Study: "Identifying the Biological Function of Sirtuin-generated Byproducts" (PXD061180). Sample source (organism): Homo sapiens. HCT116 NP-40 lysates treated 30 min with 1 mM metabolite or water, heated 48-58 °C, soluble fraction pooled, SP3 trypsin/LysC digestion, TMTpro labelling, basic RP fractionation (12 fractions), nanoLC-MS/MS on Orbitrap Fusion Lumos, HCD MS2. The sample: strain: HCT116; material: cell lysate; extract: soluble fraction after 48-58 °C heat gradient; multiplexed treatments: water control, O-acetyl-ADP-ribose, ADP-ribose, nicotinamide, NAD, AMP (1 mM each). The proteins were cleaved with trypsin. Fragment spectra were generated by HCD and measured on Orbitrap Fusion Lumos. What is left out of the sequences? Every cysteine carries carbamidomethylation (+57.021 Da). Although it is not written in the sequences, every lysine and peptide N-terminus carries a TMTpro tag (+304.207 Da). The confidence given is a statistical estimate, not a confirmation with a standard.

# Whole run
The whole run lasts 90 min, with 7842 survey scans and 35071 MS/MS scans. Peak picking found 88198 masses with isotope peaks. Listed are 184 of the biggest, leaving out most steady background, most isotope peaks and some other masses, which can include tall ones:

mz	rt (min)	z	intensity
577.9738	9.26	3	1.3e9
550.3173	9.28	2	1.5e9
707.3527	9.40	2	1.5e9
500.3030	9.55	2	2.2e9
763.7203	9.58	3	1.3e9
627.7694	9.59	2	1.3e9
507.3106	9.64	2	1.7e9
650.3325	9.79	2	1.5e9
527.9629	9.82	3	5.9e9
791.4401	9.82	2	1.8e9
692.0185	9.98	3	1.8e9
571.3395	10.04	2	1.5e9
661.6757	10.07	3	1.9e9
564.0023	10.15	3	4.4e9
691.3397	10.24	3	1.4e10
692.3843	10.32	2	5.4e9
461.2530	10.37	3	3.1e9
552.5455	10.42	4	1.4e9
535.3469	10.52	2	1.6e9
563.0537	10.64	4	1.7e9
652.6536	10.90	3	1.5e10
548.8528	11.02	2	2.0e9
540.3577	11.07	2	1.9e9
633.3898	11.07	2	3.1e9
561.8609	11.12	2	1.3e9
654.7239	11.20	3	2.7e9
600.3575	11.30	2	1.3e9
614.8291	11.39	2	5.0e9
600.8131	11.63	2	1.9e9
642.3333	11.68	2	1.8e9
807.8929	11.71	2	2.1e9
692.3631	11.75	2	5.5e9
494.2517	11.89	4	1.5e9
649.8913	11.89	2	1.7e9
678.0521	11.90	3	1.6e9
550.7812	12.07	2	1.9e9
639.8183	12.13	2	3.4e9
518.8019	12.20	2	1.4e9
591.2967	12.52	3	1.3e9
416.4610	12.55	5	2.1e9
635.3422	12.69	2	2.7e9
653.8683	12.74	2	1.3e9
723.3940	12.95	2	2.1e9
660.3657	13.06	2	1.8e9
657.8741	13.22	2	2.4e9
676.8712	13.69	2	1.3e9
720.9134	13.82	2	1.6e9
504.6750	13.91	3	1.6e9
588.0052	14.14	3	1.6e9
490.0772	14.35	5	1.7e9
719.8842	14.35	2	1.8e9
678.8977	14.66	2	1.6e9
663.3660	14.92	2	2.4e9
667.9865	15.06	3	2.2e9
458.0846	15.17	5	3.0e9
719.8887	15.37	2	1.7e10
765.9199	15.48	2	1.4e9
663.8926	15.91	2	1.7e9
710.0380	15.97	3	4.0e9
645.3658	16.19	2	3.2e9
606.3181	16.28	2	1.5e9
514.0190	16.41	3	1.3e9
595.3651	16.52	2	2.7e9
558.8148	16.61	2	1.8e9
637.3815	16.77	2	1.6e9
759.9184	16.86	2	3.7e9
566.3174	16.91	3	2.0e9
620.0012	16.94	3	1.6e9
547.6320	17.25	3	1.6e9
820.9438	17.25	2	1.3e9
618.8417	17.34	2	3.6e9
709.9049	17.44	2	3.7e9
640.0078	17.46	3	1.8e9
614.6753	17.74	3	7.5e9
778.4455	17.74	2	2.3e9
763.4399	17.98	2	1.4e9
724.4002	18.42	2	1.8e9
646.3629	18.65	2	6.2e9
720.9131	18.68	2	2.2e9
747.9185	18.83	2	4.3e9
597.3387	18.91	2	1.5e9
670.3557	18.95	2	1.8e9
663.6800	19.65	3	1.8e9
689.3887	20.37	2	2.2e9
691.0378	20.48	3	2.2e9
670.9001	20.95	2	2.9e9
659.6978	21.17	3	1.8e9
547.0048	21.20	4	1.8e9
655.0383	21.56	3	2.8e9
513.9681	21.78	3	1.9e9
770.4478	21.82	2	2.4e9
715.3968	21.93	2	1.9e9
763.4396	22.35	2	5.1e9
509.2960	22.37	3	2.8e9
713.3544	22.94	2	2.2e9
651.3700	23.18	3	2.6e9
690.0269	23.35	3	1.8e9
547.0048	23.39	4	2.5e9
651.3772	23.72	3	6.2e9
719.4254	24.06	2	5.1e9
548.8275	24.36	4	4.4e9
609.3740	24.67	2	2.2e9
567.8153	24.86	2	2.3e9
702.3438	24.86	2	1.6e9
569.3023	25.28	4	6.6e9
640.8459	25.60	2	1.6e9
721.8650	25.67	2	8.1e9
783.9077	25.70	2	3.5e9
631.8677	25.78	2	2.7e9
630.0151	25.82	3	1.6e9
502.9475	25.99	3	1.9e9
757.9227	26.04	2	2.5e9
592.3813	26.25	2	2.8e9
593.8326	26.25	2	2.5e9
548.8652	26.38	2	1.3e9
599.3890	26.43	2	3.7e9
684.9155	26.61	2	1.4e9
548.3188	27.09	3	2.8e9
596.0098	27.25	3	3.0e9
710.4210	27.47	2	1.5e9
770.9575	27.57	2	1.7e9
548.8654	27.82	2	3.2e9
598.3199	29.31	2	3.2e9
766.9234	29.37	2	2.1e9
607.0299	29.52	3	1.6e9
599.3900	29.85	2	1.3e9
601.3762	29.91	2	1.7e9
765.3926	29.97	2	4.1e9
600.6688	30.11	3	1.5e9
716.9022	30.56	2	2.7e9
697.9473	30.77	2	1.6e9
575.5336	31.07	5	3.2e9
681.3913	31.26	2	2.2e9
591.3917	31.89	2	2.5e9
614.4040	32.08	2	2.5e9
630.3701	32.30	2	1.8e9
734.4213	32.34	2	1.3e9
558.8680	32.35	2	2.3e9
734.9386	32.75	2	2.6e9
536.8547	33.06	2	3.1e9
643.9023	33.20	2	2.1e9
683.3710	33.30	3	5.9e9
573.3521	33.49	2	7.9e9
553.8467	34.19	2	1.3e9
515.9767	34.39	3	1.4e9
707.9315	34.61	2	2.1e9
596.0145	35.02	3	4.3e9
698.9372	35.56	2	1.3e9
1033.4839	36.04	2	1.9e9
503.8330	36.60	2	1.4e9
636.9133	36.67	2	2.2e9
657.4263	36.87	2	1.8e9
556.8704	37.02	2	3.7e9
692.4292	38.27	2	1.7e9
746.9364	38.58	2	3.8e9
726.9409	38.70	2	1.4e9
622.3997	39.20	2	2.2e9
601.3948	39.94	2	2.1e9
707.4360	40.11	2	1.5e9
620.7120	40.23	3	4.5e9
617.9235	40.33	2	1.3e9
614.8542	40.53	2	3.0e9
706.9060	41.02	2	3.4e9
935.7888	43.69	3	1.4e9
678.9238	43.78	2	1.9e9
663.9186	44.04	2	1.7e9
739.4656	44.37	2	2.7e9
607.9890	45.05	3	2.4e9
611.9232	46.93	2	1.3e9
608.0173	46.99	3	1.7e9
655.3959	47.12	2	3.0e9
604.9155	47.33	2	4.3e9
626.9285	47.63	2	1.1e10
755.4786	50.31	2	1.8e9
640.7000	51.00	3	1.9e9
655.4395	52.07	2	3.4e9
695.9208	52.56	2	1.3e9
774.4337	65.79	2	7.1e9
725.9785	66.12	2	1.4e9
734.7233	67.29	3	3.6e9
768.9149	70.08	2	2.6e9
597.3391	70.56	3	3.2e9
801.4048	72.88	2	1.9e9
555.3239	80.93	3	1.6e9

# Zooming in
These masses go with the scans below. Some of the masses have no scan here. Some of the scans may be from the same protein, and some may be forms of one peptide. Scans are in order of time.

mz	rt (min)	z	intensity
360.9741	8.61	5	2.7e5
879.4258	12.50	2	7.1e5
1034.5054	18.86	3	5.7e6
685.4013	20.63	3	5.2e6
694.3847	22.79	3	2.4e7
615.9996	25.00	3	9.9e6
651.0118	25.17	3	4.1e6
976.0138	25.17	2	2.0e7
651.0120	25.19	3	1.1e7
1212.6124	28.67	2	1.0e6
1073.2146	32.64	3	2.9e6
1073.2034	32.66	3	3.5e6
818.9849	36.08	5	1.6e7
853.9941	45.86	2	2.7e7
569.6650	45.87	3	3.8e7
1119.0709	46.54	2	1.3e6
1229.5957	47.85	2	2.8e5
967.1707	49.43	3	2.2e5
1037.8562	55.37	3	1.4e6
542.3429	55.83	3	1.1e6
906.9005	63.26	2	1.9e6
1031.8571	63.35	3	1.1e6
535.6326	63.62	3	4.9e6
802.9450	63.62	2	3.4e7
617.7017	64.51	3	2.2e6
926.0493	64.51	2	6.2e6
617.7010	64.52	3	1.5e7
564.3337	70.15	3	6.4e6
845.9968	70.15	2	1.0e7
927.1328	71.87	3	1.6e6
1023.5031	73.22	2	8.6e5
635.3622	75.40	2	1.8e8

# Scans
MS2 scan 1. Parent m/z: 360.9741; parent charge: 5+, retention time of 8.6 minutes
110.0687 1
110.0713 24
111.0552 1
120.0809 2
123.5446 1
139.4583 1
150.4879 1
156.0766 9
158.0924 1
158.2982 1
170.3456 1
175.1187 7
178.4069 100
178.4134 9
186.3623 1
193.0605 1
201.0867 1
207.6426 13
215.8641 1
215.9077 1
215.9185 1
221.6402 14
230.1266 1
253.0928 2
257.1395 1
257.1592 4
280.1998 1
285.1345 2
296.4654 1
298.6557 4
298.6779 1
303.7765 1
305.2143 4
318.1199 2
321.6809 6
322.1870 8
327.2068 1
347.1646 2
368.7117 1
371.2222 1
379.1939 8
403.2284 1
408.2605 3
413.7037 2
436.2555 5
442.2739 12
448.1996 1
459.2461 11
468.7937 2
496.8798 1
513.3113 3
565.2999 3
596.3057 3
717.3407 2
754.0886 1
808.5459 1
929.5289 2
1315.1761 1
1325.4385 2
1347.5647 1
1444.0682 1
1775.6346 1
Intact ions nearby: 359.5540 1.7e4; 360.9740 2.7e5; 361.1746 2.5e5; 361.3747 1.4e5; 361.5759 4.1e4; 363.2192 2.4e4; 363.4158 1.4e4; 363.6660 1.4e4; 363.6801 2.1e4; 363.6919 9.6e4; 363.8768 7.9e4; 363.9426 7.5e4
Matches:
1) HAEDSVM[Oxidation]DHHFR (0.99)
Marked peaks: y1 +R (175.1187) | y2 +F (322.1870) | y3 +H (459.2461) | y3++ (230.1266) | y4 +H (596.3057) | y4++ (298.6557) | b1 +H (442.2739) | b1++ (221.6402) | b2 +A (513.3113) | b2++ (257.1592) | b3++ +E (321.6809) | b4++ +D (379.1939) | y1-NH3 (158.0924) | y5-H2O++ (347.1646) | b5-H2O++ (413.7037) | imm(H) (110.0713) | imm(F) (120.0809) | cleaved tag (305.2143)

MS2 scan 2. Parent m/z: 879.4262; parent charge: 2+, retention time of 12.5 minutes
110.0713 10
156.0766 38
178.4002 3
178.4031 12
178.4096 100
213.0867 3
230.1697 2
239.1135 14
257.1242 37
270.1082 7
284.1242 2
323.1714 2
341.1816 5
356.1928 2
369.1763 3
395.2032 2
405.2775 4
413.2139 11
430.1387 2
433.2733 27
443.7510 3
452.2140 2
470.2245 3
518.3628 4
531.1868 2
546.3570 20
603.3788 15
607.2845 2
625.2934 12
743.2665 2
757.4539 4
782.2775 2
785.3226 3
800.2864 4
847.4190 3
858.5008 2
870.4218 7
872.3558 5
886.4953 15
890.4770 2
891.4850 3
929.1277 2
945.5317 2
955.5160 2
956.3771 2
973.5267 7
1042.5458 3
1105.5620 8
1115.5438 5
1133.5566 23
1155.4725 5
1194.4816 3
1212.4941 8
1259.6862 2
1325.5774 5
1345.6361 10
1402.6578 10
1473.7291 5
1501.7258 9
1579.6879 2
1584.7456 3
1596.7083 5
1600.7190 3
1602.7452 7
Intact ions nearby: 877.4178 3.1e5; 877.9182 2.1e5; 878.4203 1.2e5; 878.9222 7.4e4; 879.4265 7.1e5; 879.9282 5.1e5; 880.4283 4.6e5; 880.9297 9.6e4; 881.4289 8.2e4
Matches:
1) QIGPGESCPDGVTH (0.99)
Marked peaks: y1 +H (156.0766) | y2 +T (257.1242) | y3 +V (356.1928) | y4 +G (413.2139) | y6 +PD (625.2934) | y7 +C (785.3226) | y8 +S (872.3558) | y11 +PGE (1155.4725) | y12 +G (1212.4941) | y13 +I (1325.5774) | b1 +Q (433.2733) | b2 +I (546.3570) | b3 +G (603.3788) | b5 +PG (757.4539) | b6 +E (886.4953) | b7 +S (973.5267) | b8 +C (1133.5566) | b10 +PD (1345.6361) | b11 +G (1402.6578) | b12 +V (1501.7258) | y2-H2O (239.1135) | y4-H2O (395.2032) | y6-H2O (607.2845) | y12-H2O (1194.4816) | b7-H2O (955.5160) | b8-H2O (1115.5438) | a1 (405.2775) | a2 (518.3628) | a6 (858.5008) | a7 (945.5317) | a8 (1105.5620) | a12 (1473.7291) | precursor-H2O++ (870.4218) | int PD (213.0867) | int PDG (270.1082) | int PGE (284.1242) | int PDGV (369.1763) | int CPDG (430.1387) | int PDGVT (470.2245) | int PGESC (531.1868) | imm(H) (110.0713)

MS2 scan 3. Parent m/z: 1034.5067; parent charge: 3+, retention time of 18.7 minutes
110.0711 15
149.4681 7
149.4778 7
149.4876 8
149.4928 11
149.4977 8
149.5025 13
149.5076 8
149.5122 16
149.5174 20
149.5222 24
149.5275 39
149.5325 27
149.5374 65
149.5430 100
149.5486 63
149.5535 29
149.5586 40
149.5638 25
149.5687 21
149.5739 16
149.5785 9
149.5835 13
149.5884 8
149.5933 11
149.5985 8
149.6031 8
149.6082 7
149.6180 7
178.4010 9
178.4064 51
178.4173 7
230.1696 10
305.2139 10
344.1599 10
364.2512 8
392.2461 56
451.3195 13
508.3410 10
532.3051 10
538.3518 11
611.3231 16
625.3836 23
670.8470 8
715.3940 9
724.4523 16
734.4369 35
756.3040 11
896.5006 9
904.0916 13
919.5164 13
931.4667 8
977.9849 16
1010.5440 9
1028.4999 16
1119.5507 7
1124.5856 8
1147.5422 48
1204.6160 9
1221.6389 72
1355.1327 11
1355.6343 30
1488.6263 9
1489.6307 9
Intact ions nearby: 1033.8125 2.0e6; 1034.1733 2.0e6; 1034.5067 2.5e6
Matches:
1) SPPESESEPYTFSHPNNGDVSSK picked at isotope +1 (0.99)
Marked peaks: y1 +K (451.3195) | y2 +S (538.3518) | y3 +S (625.3836) | y4 +V (724.4523) | y6 +GD (896.5006) | y7 +N (1010.5440) | y8 +N (1124.5856) | y9 +P (1221.6389) | y9++ (611.3231) | y22++ (1355.1327) | b1 +S (392.2461) | b4 +PPE (715.3940) | b6 +SE (931.4667) | b8 +SE (1147.5422) | y9-NH3 (1204.6160) | y10-H2O++ (670.8470) | a1 (364.2512) | a8 (1119.5507) | precursor-NH3+++ (1028.4999) | imm(H) (110.0711) | cleaved tag (305.2139) | y22++ iso1 (1355.6343)

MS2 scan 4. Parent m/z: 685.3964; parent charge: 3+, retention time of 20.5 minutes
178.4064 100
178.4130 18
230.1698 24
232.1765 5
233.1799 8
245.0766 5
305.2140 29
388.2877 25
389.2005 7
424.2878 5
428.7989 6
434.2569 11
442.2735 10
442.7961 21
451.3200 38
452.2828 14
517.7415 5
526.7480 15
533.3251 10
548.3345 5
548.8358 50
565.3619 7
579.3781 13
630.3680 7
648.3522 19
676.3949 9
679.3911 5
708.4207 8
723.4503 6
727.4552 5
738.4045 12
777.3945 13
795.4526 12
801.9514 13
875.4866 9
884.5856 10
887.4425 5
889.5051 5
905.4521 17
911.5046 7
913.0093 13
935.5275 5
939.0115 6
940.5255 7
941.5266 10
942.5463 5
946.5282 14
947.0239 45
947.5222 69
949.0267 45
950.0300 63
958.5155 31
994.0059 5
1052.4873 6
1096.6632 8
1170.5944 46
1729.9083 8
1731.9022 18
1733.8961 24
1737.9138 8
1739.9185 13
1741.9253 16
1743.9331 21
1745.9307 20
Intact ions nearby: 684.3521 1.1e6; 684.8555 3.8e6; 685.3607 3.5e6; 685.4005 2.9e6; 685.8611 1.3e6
Matches:
1) FKPDYSEQK (0.99)
Marked peaks: y1 +K (451.3200) | y2 +Q (579.3781) | y3 +E (708.4207) | y4 +S (795.4526) | y5 +Y (958.5155) | y7 +PD (1170.5944) | y8++ +K (801.9514) | b1 +F (452.2828) | b2 +K (884.5856) | b2++ (442.7961) | b4 +PD (1096.6632) | b4++ (548.8358) | b5++ +Y (630.3680) | b7++ +SE (738.4045) | a1 (424.2878) | precursor-H2O+++ (679.3911) | cleaved tag (305.2140)

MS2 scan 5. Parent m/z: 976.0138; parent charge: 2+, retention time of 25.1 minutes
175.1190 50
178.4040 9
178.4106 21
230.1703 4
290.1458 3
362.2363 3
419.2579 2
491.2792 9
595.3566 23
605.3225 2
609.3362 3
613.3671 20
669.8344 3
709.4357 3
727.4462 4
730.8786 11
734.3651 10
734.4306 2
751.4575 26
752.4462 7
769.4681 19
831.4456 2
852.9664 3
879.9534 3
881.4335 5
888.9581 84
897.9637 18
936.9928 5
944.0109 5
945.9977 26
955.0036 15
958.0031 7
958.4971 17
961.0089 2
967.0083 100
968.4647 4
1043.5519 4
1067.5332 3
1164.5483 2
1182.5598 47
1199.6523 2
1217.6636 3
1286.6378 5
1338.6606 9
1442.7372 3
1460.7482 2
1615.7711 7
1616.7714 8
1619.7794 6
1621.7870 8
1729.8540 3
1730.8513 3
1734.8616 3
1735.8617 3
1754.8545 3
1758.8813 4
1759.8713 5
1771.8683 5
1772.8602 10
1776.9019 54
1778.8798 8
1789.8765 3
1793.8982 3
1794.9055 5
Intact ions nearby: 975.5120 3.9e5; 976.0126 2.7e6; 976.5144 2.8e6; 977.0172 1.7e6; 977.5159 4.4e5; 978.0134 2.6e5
Matches:
1) GEGGEFSVDRPIIDR (0.99)
Marked peaks: y1 +R (175.1190) | y2 +D (290.1458) | y5 +PII (613.3671) | y6 +R (769.4681) | y10 (1217.6636) | y10++ (609.3362) | y13 +GGE (1460.7482) | y13++ (730.8786) | b1 +G (362.2363) | b2 +E (491.2792) | b4 +GG (605.3225) | b5 +E (734.3651) | b6 +F (881.4335) | b7 +S (968.4647) | b8 +V (1067.5332) | b9 +D (1182.5598) | b10 +R (1338.6606) | b10++ (669.8344) | b13++ +PII (831.4456) | b14 +D (1776.9019) | b14++ (888.9581) | y5-H2O (595.3566) | y6-H2O (751.4575) | y6-NH3 (752.4462) | y10-H2O (1199.6523) | y13-H2O (1442.7372) | b9-H2O (1164.5483) | b14-NH3 (1759.8713) | b14-H2O++ (879.9534) | precursor-H2O++ (967.0083)

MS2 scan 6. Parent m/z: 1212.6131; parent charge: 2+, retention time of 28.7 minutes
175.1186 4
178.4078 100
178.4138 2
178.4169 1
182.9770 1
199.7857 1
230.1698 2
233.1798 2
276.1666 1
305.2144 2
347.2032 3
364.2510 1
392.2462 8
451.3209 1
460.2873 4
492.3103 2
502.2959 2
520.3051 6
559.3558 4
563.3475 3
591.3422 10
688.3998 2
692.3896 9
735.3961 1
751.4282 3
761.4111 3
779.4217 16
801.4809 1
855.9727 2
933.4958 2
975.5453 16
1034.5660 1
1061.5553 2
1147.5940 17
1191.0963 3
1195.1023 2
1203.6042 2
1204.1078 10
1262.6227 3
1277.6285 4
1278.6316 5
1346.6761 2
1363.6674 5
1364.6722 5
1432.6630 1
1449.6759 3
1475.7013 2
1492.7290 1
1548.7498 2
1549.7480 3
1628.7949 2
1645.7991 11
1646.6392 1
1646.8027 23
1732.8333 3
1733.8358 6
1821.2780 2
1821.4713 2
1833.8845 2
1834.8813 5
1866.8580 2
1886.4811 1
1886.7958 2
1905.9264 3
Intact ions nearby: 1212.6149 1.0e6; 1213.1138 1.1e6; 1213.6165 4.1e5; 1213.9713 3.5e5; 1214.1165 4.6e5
Matches:
1) SQATSPGQTN[Deamidated]GDSSLEVLATR (0.99)
Marked peaks: y1 +R (175.1186) | y2 +T (276.1666) | y3 +A (347.2032) | y4 +L (460.2873) | y5 +V (559.3558) | y6 +E (688.3998) | y7 +L (801.4809) | y9 +SS (975.5453) | y11 +GD (1147.5940) | y12 +N[Deamidated] (1262.6227) | y13 +T (1363.6674) | y15 +GQ (1548.7498) | y16 +P (1645.7991) | y17 +S (1732.8333) | y18 +T (1833.8845) | b1 +S (392.2462) | b2 +Q (520.3051) | b3 +A (591.3422) | b4 +T (692.3896) | b5 +S (779.4217) | b7 +PG (933.4958) | b8 +Q (1061.5553) | b10 +TN[Deamidated] (1277.6285) | b12 +GD (1449.6759) | b2-H2O (502.2959) | b5-H2O (761.4111) | b12-NH3 (1432.6630) | a1 (364.2510) | a2 (492.3103) | a3 (563.3475) | a5 (751.4282) | precursor-H2O++ (1203.6042) | precursor-NH3++ (1204.1078) | cleaved tag (305.2144) | b10 iso1 (1278.6316) | y13 iso1 (1364.6722) | y17 iso1 (1733.8358)

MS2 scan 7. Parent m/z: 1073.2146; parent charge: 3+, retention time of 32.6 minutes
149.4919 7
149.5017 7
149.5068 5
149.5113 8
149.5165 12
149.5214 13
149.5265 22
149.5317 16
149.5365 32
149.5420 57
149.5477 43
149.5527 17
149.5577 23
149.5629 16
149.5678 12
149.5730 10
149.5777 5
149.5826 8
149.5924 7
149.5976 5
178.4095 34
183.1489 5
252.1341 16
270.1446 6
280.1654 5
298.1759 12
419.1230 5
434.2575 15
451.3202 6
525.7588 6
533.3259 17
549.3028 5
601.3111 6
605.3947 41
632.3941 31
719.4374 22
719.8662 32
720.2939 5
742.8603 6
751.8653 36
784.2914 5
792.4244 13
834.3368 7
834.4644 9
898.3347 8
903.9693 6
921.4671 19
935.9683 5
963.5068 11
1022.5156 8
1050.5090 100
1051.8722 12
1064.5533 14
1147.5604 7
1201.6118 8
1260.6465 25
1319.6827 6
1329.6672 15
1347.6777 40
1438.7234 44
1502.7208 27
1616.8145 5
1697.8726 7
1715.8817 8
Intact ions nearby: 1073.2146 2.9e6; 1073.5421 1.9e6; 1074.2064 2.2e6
Matches:
1) EVVCEEPLSPATVPGM[Oxidation]HTEDNPGK (0.75)
2) EVVCEEPLSPATVP[Oxidation]GMHTEDNPGK (0.15)
Marked peaks (top candidate): y1 +K (451.3202) | y3 +PG (605.3947) | y4 +N (719.4374) | y5 +D (834.4644) | y6 +E (963.5068) | y7 +T (1064.5533) | y8 +H (1201.6118) | y8++ (601.3111) | y11 +PGM[Oxidation] (1502.7208) | y11++ (751.8653) | y15++ (935.9683) | b1 +E (434.2575) | b2 +V (533.3259) | b3 +V (632.3941) | b4 +C (792.4244) | b5 +E (921.4671) | b6 +E (1050.5090) | b7 +P (1147.5604) | b8 +L (1260.6465) | b9 +S (1347.6777) | b12 +PAT (1616.8145) | b13 +V (1715.8817) | y11-CH4SO (1438.7234) | y11-CH4SO++ (719.8662) | y11-H2O++ (742.8603) | y15-CH4SO++ (903.9693) | b9-H2O (1329.6672) | b13-H2O (1697.8726) | a6 (1022.5156) | a9 (1319.6827) | precursor-CH4SO+++ (1051.8722) | int PAT-H2O (252.1341) | int PAT (270.1446) | int PLS-H2O (280.1654) | int PLS (298.1759) | int CEE (419.1230)

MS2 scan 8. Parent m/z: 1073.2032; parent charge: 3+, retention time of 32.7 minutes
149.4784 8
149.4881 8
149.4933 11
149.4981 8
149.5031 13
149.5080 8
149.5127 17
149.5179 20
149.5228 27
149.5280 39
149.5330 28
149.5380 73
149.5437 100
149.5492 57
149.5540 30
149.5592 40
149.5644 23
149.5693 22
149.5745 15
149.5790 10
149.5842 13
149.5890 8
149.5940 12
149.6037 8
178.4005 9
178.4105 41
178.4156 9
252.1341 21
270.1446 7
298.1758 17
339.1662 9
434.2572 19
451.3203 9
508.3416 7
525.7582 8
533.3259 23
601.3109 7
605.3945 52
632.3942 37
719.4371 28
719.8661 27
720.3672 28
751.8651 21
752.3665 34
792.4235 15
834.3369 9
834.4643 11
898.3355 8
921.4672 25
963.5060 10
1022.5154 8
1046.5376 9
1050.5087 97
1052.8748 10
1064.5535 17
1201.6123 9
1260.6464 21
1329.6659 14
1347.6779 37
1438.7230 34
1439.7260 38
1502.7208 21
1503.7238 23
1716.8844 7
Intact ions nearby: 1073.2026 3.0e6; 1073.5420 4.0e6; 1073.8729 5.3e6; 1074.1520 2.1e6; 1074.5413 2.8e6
Matches:
1) EVVCEEPLSPATVPGM[Oxidation]HTEDNPGK (0.99)
Marked peaks: y1 +K (451.3203) | y2 +G (508.3416) | y3 +P (605.3945) | y4 +N (719.4371) | y5 +D (834.4643) | y6 +E (963.5060) | y7 +T (1064.5535) | y8 +H (1201.6123) | y8++ (601.3109) | y11 +PGM[Oxidation] (1502.7208) | y11++ (751.8651) | b1 +E (434.2572) | b2 +V (533.3259) | b3 +V (632.3942) | b4 +C (792.4235) | b5 +E (921.4672) | b6 +E (1050.5087) | b8 +PL (1260.6464) | b9 +S (1347.6779) | y7-H2O (1046.5376) | y11-CH4SO (1438.7230) | y11-CH4SO++ (719.8661) | b9-H2O (1329.6659) | a6 (1022.5154) | int PAT-H2O (252.1341) | int PAT (270.1446) | int PLS (298.1758) | y11-CH4SO++ iso1 (720.3672) | y11++ iso1 (752.3665) | y11-CH4SO iso1 (1439.7260) | y11 iso1 (1503.7238)

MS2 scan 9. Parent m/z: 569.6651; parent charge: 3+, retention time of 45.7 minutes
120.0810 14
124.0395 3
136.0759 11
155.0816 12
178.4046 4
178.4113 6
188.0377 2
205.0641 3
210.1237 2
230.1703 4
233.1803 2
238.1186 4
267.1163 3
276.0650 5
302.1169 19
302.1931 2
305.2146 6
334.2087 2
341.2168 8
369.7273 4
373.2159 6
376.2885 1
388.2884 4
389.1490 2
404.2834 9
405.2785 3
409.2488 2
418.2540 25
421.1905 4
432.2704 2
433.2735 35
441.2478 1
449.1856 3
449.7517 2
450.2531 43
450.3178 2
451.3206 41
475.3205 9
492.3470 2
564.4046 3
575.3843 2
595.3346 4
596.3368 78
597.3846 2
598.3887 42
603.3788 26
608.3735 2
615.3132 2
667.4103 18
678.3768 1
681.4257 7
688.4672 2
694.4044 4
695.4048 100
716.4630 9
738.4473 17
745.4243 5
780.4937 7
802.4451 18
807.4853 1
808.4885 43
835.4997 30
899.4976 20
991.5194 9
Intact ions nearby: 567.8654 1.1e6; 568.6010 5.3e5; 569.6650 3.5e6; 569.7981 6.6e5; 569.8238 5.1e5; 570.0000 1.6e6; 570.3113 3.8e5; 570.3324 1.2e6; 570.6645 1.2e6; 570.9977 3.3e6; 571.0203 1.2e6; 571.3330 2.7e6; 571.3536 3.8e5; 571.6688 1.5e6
Matches:
1) QYVIPGM[Oxidation]FK (0.99)
Marked peaks: y1 +K (451.3206) | y2 +F (598.3887) | y3 +M[Oxidation] (745.4243) | y3++ (373.2159) | y4 +G (802.4451) | y5 +P (899.4976) | y5++ (450.2531) | b1 +Q (433.2735) | b2 +Y (596.3368) | b3 +V (695.4048) | b4 +I (808.4885) | y3-CH4SO (681.4257) | y3-CH4SO++ (341.2168) | y4-CH4SO (738.4473) | y5-CH4SO (835.4997) | y5-CH4SO++ (418.2540) | b3-NH3 (678.3768) | a1 (405.2785) | a3 (667.4103) | a4 (780.4937) | int PG (155.0816) | int GM[Oxidation] (205.0641) | int PGM[Oxidation] (302.1169) | int PGM[Oxidation]F (449.1856) | imm(F) (120.0810) | imm(Y) (136.0759) | cleaved tag (305.2146)

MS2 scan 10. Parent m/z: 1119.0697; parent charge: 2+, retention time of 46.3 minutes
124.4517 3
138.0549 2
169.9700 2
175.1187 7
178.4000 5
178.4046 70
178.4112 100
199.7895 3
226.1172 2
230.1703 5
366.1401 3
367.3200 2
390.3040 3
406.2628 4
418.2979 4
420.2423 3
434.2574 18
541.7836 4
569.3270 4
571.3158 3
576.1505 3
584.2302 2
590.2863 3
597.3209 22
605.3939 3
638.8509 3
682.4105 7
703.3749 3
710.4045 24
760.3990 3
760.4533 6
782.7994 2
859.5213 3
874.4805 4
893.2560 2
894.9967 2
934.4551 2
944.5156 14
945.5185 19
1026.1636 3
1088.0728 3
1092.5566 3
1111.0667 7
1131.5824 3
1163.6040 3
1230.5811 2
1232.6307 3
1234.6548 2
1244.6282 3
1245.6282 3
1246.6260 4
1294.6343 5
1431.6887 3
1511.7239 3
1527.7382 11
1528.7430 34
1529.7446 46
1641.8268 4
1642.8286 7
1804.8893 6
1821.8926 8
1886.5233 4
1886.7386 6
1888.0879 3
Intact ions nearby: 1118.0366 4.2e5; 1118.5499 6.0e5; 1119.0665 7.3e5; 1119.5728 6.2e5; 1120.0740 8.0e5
Matches:
1) EYLPGENADALGLTGQER (0.99)
Marked peaks: y1 +R (175.1187) | y5 (590.2863) | y6 +L (703.3749) | y7 +G (760.3990) | y9 +AL (944.5156) | y12 +NAD (1244.6282) | y15 +PGE (1527.7382) | b1 +E (434.2574) | b2 +Y (597.3209) | b3 +L (710.4045) | a1 (406.2628) | a2 (569.3270) | a3 (682.4105) | int PGENAD (584.2302) | y12 iso1 (1245.6282) | y12 iso2 (1246.6260)

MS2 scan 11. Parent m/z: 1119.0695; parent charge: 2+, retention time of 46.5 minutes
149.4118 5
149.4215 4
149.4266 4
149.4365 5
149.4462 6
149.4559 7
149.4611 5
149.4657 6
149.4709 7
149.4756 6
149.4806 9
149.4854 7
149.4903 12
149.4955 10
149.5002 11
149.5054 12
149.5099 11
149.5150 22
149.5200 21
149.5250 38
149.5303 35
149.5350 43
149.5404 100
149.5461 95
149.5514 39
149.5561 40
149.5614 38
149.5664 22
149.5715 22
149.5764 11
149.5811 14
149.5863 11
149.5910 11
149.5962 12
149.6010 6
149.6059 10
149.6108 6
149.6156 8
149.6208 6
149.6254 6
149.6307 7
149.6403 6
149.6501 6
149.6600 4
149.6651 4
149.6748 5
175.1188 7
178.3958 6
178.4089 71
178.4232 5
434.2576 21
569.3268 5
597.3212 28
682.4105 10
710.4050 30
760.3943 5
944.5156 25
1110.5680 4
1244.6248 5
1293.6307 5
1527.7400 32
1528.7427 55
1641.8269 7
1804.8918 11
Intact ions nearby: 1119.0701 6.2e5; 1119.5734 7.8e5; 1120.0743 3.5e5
Same precursor as scan 10 and at about the same time. Shared peaks include scan 10's b1, b2, b3, y1, y7, y9, y12 and y15.
Matches:
1) EYLPGENADALGLTGQER (0.75)
Marked peaks: y1 +R (175.1188) | y7 (760.3943) | y9 +AL (944.5156) | y12 +NAD (1244.6248) | y15 +PGE (1527.7400) | b1 +E (434.2576) | b2 +Y (597.3212) | b3 +L (710.4050) | b9 (1293.6307) | a2 (569.3268) | a3 (682.4105) | precursor-NH3++ (1110.5680) | y15 iso1 (1528.7427)

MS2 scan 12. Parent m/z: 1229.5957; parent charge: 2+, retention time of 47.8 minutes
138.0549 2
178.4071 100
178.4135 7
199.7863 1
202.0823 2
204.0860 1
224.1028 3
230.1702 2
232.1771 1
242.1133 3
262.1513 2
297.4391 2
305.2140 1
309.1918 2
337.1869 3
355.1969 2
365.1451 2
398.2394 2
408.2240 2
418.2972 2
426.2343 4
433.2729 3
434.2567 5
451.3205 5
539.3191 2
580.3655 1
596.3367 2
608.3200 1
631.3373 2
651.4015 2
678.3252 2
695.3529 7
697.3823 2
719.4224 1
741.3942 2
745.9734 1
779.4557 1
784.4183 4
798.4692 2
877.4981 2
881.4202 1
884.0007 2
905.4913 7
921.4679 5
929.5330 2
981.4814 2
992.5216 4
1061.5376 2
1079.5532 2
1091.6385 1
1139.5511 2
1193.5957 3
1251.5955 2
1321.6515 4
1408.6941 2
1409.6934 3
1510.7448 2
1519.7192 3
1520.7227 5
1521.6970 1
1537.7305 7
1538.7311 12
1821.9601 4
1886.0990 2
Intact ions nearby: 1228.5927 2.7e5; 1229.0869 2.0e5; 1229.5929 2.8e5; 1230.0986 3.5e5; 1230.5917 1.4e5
Matches:
1) ESSSPLSSNQSEPGSIALNSY (0.99)
Marked peaks: y9 (921.4679) | b1 +E (434.2567) | b3 +SS (608.3200) | b4 +S (695.3529) | b6 +PL (905.4913) | b7 +S (992.5216) | b8 +S (1079.5532) | b9 +N (1193.5957) | b10 +Q (1321.6515) | b11 +S (1408.6941) | b12 +E (1537.7305) | y3-H2O (365.1451) | b8-H2O (1061.5376) | b12-H2O (1519.7192) | a6 (877.4981) | int PGS-H2O (224.1028) | int PGS (242.1133) | int PGSI (355.1969) | int PGSIA (426.2343) | int PGSIAL (539.3191) | cleaved tag (305.2140) | b11 iso1 (1409.6934) | b12-H2O iso1 (1520.7227) | b12 iso1 (1538.7311)

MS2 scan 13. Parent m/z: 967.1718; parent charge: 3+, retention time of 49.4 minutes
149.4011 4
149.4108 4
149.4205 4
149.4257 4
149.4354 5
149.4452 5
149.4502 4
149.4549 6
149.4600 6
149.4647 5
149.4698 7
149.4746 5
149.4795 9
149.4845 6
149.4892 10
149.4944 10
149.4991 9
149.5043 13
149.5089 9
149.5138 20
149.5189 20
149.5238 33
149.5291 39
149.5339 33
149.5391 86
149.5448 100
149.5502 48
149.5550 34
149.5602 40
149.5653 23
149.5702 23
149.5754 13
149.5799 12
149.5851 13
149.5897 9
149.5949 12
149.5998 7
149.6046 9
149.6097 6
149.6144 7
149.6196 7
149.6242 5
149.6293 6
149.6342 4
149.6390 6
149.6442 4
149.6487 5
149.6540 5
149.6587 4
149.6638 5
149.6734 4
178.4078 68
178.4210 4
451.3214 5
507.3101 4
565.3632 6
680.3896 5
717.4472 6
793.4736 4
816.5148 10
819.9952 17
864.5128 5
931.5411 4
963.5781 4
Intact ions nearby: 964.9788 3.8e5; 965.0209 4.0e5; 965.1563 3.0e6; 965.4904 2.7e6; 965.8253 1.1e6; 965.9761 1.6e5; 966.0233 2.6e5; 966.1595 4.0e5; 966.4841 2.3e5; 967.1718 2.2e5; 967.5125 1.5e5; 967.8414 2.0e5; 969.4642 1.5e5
Matches:
1) TTPLVDGEDESSSGASVVAIDNK (0.90)
Marked peaks: y1 +K (451.3214) | y2 +N (565.3632) | y3 +D (680.3896) | y4 +I (793.4736) | y5 +A (864.5128) | y6 +V (963.5781) | b2 +TT (507.3101) | b4 +PL (717.4472) | b5 +V (816.5148) | b6 +D (931.5411)

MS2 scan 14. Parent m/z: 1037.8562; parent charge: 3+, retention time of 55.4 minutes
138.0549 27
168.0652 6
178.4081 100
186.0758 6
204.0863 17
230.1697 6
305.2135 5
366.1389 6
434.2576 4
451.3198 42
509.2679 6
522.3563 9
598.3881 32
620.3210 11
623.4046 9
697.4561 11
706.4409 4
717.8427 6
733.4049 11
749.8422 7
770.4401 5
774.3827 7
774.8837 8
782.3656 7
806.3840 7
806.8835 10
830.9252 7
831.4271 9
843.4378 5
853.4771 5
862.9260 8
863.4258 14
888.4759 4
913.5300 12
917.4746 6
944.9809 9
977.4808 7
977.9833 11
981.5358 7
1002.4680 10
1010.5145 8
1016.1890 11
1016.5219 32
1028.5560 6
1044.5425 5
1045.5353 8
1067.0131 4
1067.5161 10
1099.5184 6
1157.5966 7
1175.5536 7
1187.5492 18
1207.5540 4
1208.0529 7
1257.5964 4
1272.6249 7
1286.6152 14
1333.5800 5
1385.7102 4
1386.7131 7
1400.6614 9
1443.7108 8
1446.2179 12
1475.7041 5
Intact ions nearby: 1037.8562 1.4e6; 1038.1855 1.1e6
Matches:
1) SSRPSM[Oxidation]DSEGGSLLLDEDSEVFK picked at isotope +2 (0.90)
Marked peaks: y1 +K (451.3198) | y2 +F (598.3881) | y3 +V (697.4561) | y5 +SE (913.5300) | y6 +D (1028.5560) | y7 +E (1157.5966) | y8 +D (1272.6249) | y9 +L (1385.7102) | b12++ (749.8422) | b13++ +L (806.3840) | b14++ +L (862.9260) | cleaved tag (305.2135) | b13++ iso1 (806.8835) | b14++ iso1 (863.4258) | y9 iso1 (1386.7131)

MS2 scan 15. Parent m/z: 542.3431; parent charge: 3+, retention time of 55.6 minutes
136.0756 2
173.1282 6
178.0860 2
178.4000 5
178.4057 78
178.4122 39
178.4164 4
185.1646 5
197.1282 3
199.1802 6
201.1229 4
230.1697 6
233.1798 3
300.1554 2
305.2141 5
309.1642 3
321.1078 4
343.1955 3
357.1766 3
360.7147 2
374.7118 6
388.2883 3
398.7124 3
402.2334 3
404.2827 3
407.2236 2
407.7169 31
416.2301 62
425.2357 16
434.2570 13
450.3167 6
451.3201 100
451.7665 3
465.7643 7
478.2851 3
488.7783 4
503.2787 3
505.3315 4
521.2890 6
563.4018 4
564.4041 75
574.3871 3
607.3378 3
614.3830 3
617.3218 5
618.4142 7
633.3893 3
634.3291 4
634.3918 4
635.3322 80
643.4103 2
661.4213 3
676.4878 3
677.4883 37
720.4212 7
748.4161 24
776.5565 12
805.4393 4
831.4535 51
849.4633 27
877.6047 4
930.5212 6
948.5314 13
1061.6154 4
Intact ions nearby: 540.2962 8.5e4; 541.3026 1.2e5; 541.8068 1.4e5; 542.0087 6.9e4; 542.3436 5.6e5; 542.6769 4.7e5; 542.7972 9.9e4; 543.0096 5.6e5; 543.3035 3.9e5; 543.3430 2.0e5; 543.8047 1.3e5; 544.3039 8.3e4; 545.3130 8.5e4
Matches:
1) ESNITVLIK (0.99)
Marked peaks: y1 +K (451.3201) | y2 +I (564.4041) | y3 +L (677.4883) | y4 +V (776.5565) | y5 +T (877.6047) | b1 +E (434.2570) | b2 +S (521.2890) | b3 +N (635.3322) | b4 +I (748.4161) | b5 +T (849.4633) | b6 +V (948.5314) | b7 +L (1061.6154) | b2-H2O (503.2787) | b3-H2O (617.3218) | b5-H2O (831.4535) | b6-H2O (930.5212) | a3 (607.3378) | a4 (720.4212) | int TV-CO (173.1282) | int TV (201.1229) | cleaved tag (305.2141)

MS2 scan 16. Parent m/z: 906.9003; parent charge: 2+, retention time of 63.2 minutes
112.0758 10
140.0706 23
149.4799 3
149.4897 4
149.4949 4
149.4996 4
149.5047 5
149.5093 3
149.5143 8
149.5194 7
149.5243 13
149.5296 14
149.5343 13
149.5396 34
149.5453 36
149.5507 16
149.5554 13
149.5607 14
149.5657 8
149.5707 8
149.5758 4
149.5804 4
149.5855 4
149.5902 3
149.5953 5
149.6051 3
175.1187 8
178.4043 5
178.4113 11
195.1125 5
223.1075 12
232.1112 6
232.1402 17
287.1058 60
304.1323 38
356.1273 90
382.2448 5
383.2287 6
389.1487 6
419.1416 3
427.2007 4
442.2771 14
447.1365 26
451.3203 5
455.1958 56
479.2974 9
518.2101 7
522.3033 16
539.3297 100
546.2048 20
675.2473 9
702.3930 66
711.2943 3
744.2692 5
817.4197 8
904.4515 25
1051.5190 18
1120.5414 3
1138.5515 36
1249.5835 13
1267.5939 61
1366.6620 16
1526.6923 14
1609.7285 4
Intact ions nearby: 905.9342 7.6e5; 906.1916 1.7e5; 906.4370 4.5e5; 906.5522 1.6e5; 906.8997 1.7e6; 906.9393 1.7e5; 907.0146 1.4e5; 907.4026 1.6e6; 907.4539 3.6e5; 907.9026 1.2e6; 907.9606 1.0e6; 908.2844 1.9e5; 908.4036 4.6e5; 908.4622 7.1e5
Matches: none found

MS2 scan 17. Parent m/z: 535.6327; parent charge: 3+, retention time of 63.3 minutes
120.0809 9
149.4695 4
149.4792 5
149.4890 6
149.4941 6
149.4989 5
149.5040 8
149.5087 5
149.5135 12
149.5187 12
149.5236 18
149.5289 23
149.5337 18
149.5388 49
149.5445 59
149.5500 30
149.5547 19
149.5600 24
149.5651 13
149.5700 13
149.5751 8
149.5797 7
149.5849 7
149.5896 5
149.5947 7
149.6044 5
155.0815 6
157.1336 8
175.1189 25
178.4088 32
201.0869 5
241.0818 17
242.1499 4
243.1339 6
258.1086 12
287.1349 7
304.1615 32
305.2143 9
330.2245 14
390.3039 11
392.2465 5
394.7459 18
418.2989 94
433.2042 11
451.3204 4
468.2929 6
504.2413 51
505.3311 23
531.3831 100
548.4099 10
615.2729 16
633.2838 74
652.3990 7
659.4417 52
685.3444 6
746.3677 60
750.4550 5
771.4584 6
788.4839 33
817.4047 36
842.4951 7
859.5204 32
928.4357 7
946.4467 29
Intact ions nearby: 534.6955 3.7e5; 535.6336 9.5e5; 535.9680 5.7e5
Matches:
1) LLQEALEAEER (0.99)
Marked peaks: y1 +R (175.1189) | y2 +E (304.1615) | y3 +E (433.2042) | y4 +A (504.2413) | y5 +E (633.2838) | y6 +L (746.3677) | y7 +A (817.4047) | y8 +E (946.4467) | b1 +L (418.2989) | b2 +L (531.3831) | b3 +Q (659.4417) | b4 +E (788.4839) | b5 +A (859.5204) | y2-NH3 (287.1349) | y5-H2O (615.2729) | y8-H2O (928.4357) | b4-NH3 (771.4584) | b5-NH3 (842.4951) | a1 (390.3039) | int EA (201.0869) | int LQ (242.1499) | int LE (243.1339) | int QE (258.1086) | cleaved tag (305.2143)

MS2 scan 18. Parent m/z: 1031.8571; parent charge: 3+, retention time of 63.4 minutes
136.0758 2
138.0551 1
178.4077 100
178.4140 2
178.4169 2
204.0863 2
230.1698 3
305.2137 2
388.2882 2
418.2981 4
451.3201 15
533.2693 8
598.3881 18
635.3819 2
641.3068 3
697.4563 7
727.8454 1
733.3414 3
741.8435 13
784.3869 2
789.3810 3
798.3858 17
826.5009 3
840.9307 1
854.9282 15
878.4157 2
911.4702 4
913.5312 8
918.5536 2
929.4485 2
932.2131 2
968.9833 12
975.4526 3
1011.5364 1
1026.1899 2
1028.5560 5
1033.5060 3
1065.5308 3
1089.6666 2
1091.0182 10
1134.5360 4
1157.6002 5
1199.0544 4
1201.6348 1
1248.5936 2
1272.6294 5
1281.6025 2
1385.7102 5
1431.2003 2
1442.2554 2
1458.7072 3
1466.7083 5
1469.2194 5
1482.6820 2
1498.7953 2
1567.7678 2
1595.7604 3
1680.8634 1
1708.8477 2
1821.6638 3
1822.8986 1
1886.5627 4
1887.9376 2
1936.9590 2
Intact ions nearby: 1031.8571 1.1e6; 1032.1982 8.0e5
Matches:
1) SSRPSMDSEGGSLLLDEDSEVFK (0.99)
Marked peaks: y1 +K (451.3201) | y2 +F (598.3881) | y3 +V (697.4563) | y4 +E (826.5009) | y5 +S (913.5312) | y6 +D (1028.5560) | y7 +E (1157.6002) | y8 +D (1272.6294) | y9 +L (1385.7102) | y10 +L (1498.7953) | b3 +SSR (635.3819) | b7 (1065.5308) | b7++ (533.2693) | b9 +SE (1281.6025) | b9++ (641.3068) | b12 +GGS (1482.6820) | b12++ (741.8435) | b13 +L (1595.7604) | b13++ (798.3858) | b14 +L (1708.8477) | b14++ (854.9282) | b15++ +L (911.4702) | b16 +D (1936.9590) | b16++ (968.9833) | b17++ +E (1033.5060) | b18++ +D (1091.0182) | b19++ +S (1134.5360) | b20++ +E (1199.0544) | b21++ +V (1248.5936) | y6-NH3 (1011.5364) | b13-H2O++ (789.3810) | a13 (1567.7678) | a14 (1680.8634) | precursor-NH3+++ (1026.1899) | cleaved tag (305.2137)

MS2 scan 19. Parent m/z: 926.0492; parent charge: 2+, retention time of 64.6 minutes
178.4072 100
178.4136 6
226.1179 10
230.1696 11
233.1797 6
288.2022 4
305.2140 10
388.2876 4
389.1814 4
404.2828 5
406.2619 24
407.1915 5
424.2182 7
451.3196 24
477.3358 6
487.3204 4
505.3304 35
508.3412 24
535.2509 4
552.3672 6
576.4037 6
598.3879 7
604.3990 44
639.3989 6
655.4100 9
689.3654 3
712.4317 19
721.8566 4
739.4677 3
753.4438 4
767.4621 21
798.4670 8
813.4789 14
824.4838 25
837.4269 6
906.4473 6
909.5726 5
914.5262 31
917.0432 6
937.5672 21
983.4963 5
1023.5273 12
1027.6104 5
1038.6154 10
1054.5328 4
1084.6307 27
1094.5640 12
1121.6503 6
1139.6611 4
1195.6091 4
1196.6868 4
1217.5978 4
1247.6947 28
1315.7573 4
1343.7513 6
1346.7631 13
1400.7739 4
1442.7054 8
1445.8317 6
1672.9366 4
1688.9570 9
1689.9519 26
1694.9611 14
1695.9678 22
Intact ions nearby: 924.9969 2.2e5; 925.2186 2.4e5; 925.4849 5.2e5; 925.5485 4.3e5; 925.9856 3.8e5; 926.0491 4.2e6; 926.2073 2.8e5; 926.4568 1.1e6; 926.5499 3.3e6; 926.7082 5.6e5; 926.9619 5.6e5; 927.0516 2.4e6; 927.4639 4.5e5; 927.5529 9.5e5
Matches:
1) TVVYGITTGFGK (0.99)
Marked peaks: y1 +K (451.3196) | y2 +G (508.3412) | y3 +F (655.4100) | y4 +G (712.4317) | y5 +T (813.4789) | y6 +T (914.5262) | y7 +I (1027.6104) | y8 +G (1084.6307) | y9 +Y (1247.6947) | y10 +V (1346.7631) | y11 +V (1445.8317) | b1 +T (406.2619) | b2 +V (505.3304) | b3 +V (604.3990) | b4 +Y (767.4621) | b5 +G (824.4838) | b6 +I (937.5672) | b7 +T (1038.6154) | b8 +T (1139.6611) | b9 +G (1196.6868) | b10 +F (1343.7513) | b11 +G (1400.7739) | b2-H2O (487.3204) | b8-H2O (1121.6503) | a2 (477.3358) | a3 (576.4037) | a4 (739.4677) | a6 (909.5726) | a10 (1315.7573) | precursor-H2O++ (917.0432) | int TTGF (407.1915) | cleaved tag (305.2140)

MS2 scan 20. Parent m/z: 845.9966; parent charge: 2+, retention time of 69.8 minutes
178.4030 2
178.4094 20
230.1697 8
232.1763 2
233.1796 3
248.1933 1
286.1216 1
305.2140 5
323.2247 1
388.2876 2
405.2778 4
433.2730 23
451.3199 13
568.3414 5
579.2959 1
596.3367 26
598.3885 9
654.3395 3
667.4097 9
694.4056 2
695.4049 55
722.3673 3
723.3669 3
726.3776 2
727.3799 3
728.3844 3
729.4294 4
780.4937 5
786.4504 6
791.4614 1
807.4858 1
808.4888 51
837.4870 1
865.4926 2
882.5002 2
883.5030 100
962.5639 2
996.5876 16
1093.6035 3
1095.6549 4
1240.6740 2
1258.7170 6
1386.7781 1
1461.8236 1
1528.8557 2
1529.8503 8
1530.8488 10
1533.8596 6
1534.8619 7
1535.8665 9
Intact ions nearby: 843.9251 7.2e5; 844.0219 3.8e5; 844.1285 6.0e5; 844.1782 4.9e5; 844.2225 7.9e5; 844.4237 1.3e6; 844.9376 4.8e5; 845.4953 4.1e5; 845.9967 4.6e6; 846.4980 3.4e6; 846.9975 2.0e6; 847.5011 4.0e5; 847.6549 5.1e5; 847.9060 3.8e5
Relative to scan 9, this peptide measures about 15.99 Da lighter. The peaks in common include that scan's b1, b2, b3, b4, y1 and y2. Shifted by that mass: that scan's y3 to 729.4294, y4 to 786.4504, y5 to 883.5030.
Matches:
1) QYVIPGMFK (0.99)
Marked peaks: y1 +K (451.3199) | y2 +F (598.3885) | y3 +M (729.4294) | y4 +G (786.4504) | y5 +P (883.5030) | y6 +I (996.5876) | y7 +V (1095.6549) | y8 +Y (1258.7170) | b1 +Q (433.2730) | b2 +Y (596.3367) | b3 +V (695.4049) | b4 +I (808.4888) | b6 +PG (962.5639) | b7 +M (1093.6035) | b8 +F (1240.6740) | b4-NH3 (791.4614) | a1 (405.2778) | a2 (568.3414) | a3 (667.4097) | a4 (780.4937) | precursor-NH3++ (837.4870) | int PGM (286.1216) | cleaved tag (305.2140)

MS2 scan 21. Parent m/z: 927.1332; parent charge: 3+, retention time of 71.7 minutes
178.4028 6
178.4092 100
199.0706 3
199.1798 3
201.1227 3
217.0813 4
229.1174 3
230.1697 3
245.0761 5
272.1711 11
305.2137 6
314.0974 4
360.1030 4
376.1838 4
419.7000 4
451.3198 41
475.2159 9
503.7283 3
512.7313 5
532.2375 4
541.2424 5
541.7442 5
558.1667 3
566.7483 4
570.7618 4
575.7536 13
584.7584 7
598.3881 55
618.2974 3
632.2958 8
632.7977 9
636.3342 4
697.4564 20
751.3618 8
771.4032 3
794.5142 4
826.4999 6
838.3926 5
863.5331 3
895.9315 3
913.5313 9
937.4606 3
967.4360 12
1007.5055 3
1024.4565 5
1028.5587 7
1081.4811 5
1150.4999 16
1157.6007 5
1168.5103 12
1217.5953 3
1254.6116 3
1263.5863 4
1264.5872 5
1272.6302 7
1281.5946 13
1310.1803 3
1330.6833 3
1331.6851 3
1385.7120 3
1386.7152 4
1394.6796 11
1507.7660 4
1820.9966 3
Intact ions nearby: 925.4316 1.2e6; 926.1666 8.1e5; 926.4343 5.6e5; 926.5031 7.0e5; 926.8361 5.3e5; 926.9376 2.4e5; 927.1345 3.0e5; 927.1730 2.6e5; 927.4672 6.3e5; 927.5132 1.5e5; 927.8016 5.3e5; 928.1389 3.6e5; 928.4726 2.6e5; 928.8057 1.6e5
Compared with scan 18, the neutral mass is about 314.17 Da lighter. The peaks in common include scan 18's y2, y3, y4, y5, y6, y7, y8 and y9. Shifted by that mass: that scan's b7 to 751.3618 (b4 here), b9 to 967.4360 (b6 here), b12 to 1168.5103 (b9 here), b13 to 1281.5946 (b10 here), b14 to 1394.6796 (b11 here).
Matches:
1) PSM[Oxidation]DSEGGSLLLDEDSEVFK (0.95)
Marked peaks: y1 +K (451.3198) | y2 +F (598.3881) | y3 +V (697.4564) | y4 +E (826.4999) | y5 +S (913.5313) | y6 +D (1028.5587) | y7 +E (1157.6007) | y8 +D (1272.6302) | y9 +L (1385.7120) | b3 +PSM[Oxidation] (636.3342) | b4 +D (751.3618) | b5 +S (838.3926) | b6 +E (967.4360) | b7 +G (1024.4565) | b8 +G (1081.4811) | b9 +S (1168.5103) | b10 +L (1281.5946) | b11 +L (1394.6796) | b12 +L (1507.7660) | y8-H2O (1254.6116) | b9-H2O (1150.4999) | b10-CH4SO (1217.5953) | b10-H2O (1263.5863) | b11-CH4SO (1330.6833) | int SE-H2O (199.0706) | int SL (201.1227) | int SE (217.0813) | int LD (229.1174) | int DE (245.0761) | int DED (360.1030) | int EVF (376.1838) | cleaved tag (305.2137) | b10-H2O iso1 (1264.5872) | b11-CH4SO iso1 (1331.6851) | y9 iso1 (1386.7152)

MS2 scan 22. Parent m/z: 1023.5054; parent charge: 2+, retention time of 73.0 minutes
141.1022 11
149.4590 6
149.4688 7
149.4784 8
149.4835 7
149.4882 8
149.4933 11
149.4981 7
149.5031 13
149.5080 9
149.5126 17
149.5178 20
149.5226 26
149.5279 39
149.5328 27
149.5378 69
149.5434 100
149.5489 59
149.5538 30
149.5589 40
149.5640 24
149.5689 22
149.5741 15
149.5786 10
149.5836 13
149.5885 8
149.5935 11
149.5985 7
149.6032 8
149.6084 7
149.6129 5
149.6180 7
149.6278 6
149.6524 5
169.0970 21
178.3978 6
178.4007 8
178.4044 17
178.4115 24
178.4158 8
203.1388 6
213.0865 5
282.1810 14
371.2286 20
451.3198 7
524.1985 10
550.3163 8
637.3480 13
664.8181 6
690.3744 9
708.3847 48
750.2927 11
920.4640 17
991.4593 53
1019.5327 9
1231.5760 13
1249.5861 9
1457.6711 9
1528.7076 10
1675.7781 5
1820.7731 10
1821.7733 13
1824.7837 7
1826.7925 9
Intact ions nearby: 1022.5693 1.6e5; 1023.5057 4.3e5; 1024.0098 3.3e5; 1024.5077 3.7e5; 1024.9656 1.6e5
Matches:
1) SSASAPDVD[Dehydrated]DPEAFPALA (0.45)
2) SSASAPDVDD[Dehydrated]PEAFPALA (0.35)
3) SSASAPDVDDPE[Dehydrated]AFPALA (0.05)
Marked peaks (top candidate): y2 +LA (203.1388) | y4 +PA (371.2286) | b3 +SSA (550.3163) | b4 +S (637.3480) | b5 +A (708.3847) | b7 +PD (920.4640) | b8 +V (1019.5327) | b10 +D[Dehydrated]D (1231.5760) | b12 +PE (1457.6711) | b13 +A (1528.7076) | b14 +F (1675.7781) | b5-H2O (690.3744)

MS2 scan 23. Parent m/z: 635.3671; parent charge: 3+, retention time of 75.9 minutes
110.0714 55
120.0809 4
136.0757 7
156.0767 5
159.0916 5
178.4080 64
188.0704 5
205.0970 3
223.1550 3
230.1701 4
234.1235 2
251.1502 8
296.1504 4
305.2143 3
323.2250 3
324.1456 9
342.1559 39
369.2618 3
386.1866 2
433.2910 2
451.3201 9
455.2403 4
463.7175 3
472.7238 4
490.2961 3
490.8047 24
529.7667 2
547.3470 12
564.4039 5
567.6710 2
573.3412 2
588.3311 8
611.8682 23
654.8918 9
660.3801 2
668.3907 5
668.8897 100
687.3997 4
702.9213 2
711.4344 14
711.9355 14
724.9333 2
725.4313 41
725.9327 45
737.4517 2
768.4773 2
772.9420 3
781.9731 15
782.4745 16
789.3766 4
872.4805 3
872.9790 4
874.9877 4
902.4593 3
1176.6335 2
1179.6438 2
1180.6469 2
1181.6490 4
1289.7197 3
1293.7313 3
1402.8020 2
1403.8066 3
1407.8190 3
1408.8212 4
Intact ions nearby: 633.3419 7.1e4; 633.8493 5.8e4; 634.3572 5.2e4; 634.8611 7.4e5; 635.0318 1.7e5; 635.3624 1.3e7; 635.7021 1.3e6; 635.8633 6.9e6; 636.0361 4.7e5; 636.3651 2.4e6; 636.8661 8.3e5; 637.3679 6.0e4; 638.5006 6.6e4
Matches:
1) KQDIENILHW (0.99)
Marked peaks: y1 +W (205.0970) | y2 +H (342.1559) | y3 +L (455.2403) | b1++ +K (369.2618) | b2++ +Q (433.2910) | b3++ +D (490.8047) | b4++ +I (547.3470) | b5++ +E (611.8682) | b6++ +N (668.8897) | b7++ +I (725.4313) | b8++ +L (781.9731) | y2-H2O (324.1456) | b6-NH3++ (660.3801) | int LH-CO (223.1550) | int LH (251.1502) | imm(H) (110.0714) | imm(W) (159.0916) | cleaved tag (305.2143) | b7++ iso1 (725.9327) | b8++ iso1 (782.4745)

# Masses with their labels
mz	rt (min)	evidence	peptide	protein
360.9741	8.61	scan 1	HAEDSVM[Oxidation]DHHFR	SERBP1
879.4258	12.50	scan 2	QIGPGESCPDGVTH	CDCP1
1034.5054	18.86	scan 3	SPPESESEPYTFSHPNNGDVSSK picked at isotope +1	CDCP1
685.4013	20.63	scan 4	FKPDYSEQK	NUFIP2
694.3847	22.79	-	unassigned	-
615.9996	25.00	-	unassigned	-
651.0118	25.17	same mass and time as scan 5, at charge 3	GEGGEFSVDRPIIDR	SERBP1
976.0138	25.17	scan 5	GEGGEFSVDRPIIDR	SERBP1
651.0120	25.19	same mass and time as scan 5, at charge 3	GEGGEFSVDRPIIDR	SERBP1
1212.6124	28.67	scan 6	SQATSPGQTN[Deamidated]GDSSLEVLATR	PDLIM2
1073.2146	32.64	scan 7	EVVCEEPLSPATVPGM[Oxidation]HTEDNPGK (site uncertain)	IFNGR1
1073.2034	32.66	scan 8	EVVCEEPLSPATVPGM[Oxidation]HTEDNPGK	IFNGR1
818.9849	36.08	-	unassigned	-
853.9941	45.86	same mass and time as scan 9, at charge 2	QYVIPGM[Oxidation]FK	ACO1
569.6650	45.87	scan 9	QYVIPGM[Oxidation]FK	ACO1
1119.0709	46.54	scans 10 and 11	EYLPGENADALGLTGQER	ACO1
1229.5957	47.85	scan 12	ESSSPLSSNQSEPGSIALNSY	IFNGR1
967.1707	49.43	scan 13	TTPLVDGEDESSSGASVVAIDNK	TSC22D1
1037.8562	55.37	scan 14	SSRPSM[Oxidation]DSEGGSLLLDEDSEVFK picked at isotope +2	PDLIM2
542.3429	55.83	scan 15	ESNITVLIK	CDCP1
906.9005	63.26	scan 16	unassigned	-
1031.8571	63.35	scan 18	SSRPSMDSEGGSLLLDEDSEVFK	PDLIM2
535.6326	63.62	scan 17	LLQEALEAEER	PDLIM2
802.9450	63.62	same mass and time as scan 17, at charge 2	LLQEALEAEER	PDLIM2
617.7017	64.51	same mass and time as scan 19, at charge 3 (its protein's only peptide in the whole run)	TVVYGITTGFGK	HAL (rests on one peptide)
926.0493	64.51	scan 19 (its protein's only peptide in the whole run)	TVVYGITTGFGK	HAL (rests on one peptide)
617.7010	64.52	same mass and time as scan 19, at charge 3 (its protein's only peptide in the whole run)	TVVYGITTGFGK	HAL (rests on one peptide)
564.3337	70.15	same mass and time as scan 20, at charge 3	QYVIPGMFK	ACO1
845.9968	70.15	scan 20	QYVIPGMFK	ACO1
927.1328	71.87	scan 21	PSM[Oxidation]DSEGGSLLLDEDSEVFK	PDLIM2
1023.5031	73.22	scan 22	SSASAPDVD[Dehydrated]DPEAFPALA (site uncertain)	SERBP1
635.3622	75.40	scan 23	KQDIENILHW	ACO1

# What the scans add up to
- Scans 1, 5 and 22: 3 peptides of SERPINE1 mRNA-binding protein 1 (SERBP1, Q8NC51). These scans cover residues 146-160, 334-345 and 391-408 of its 408 residues.
- Scans 2, 3 and 15: 3 peptides of CUB domain-containing protein 1 (CDCP1, Q9H5V8). These scans cover residues 37-45, 148-161 and 797-819 of its 836 residues.
- Scans 6, 14, 17, 18 and 21: 4 peptides of PDZ and LIM domain protein 2 (PDLIM2, Q96JY6). These scans cover residues 83-103, 202-224 and 244-254 of its 352 residues.
- Scans 7, 8 and 12: 2 peptides of Interferon gamma receptor 1 (IFNGR1, P15260). These scans cover residues 319-342 and 377-397 of its 489 residues.
- Scans 9, 10, 20 and 23: 3 peptides of Cytoplasmic aconitate hydratase (ACO1, P21399). These scans cover residues 57-66, 602-610 and 817-834 of its 889 residues. Scan 11 may belong here too.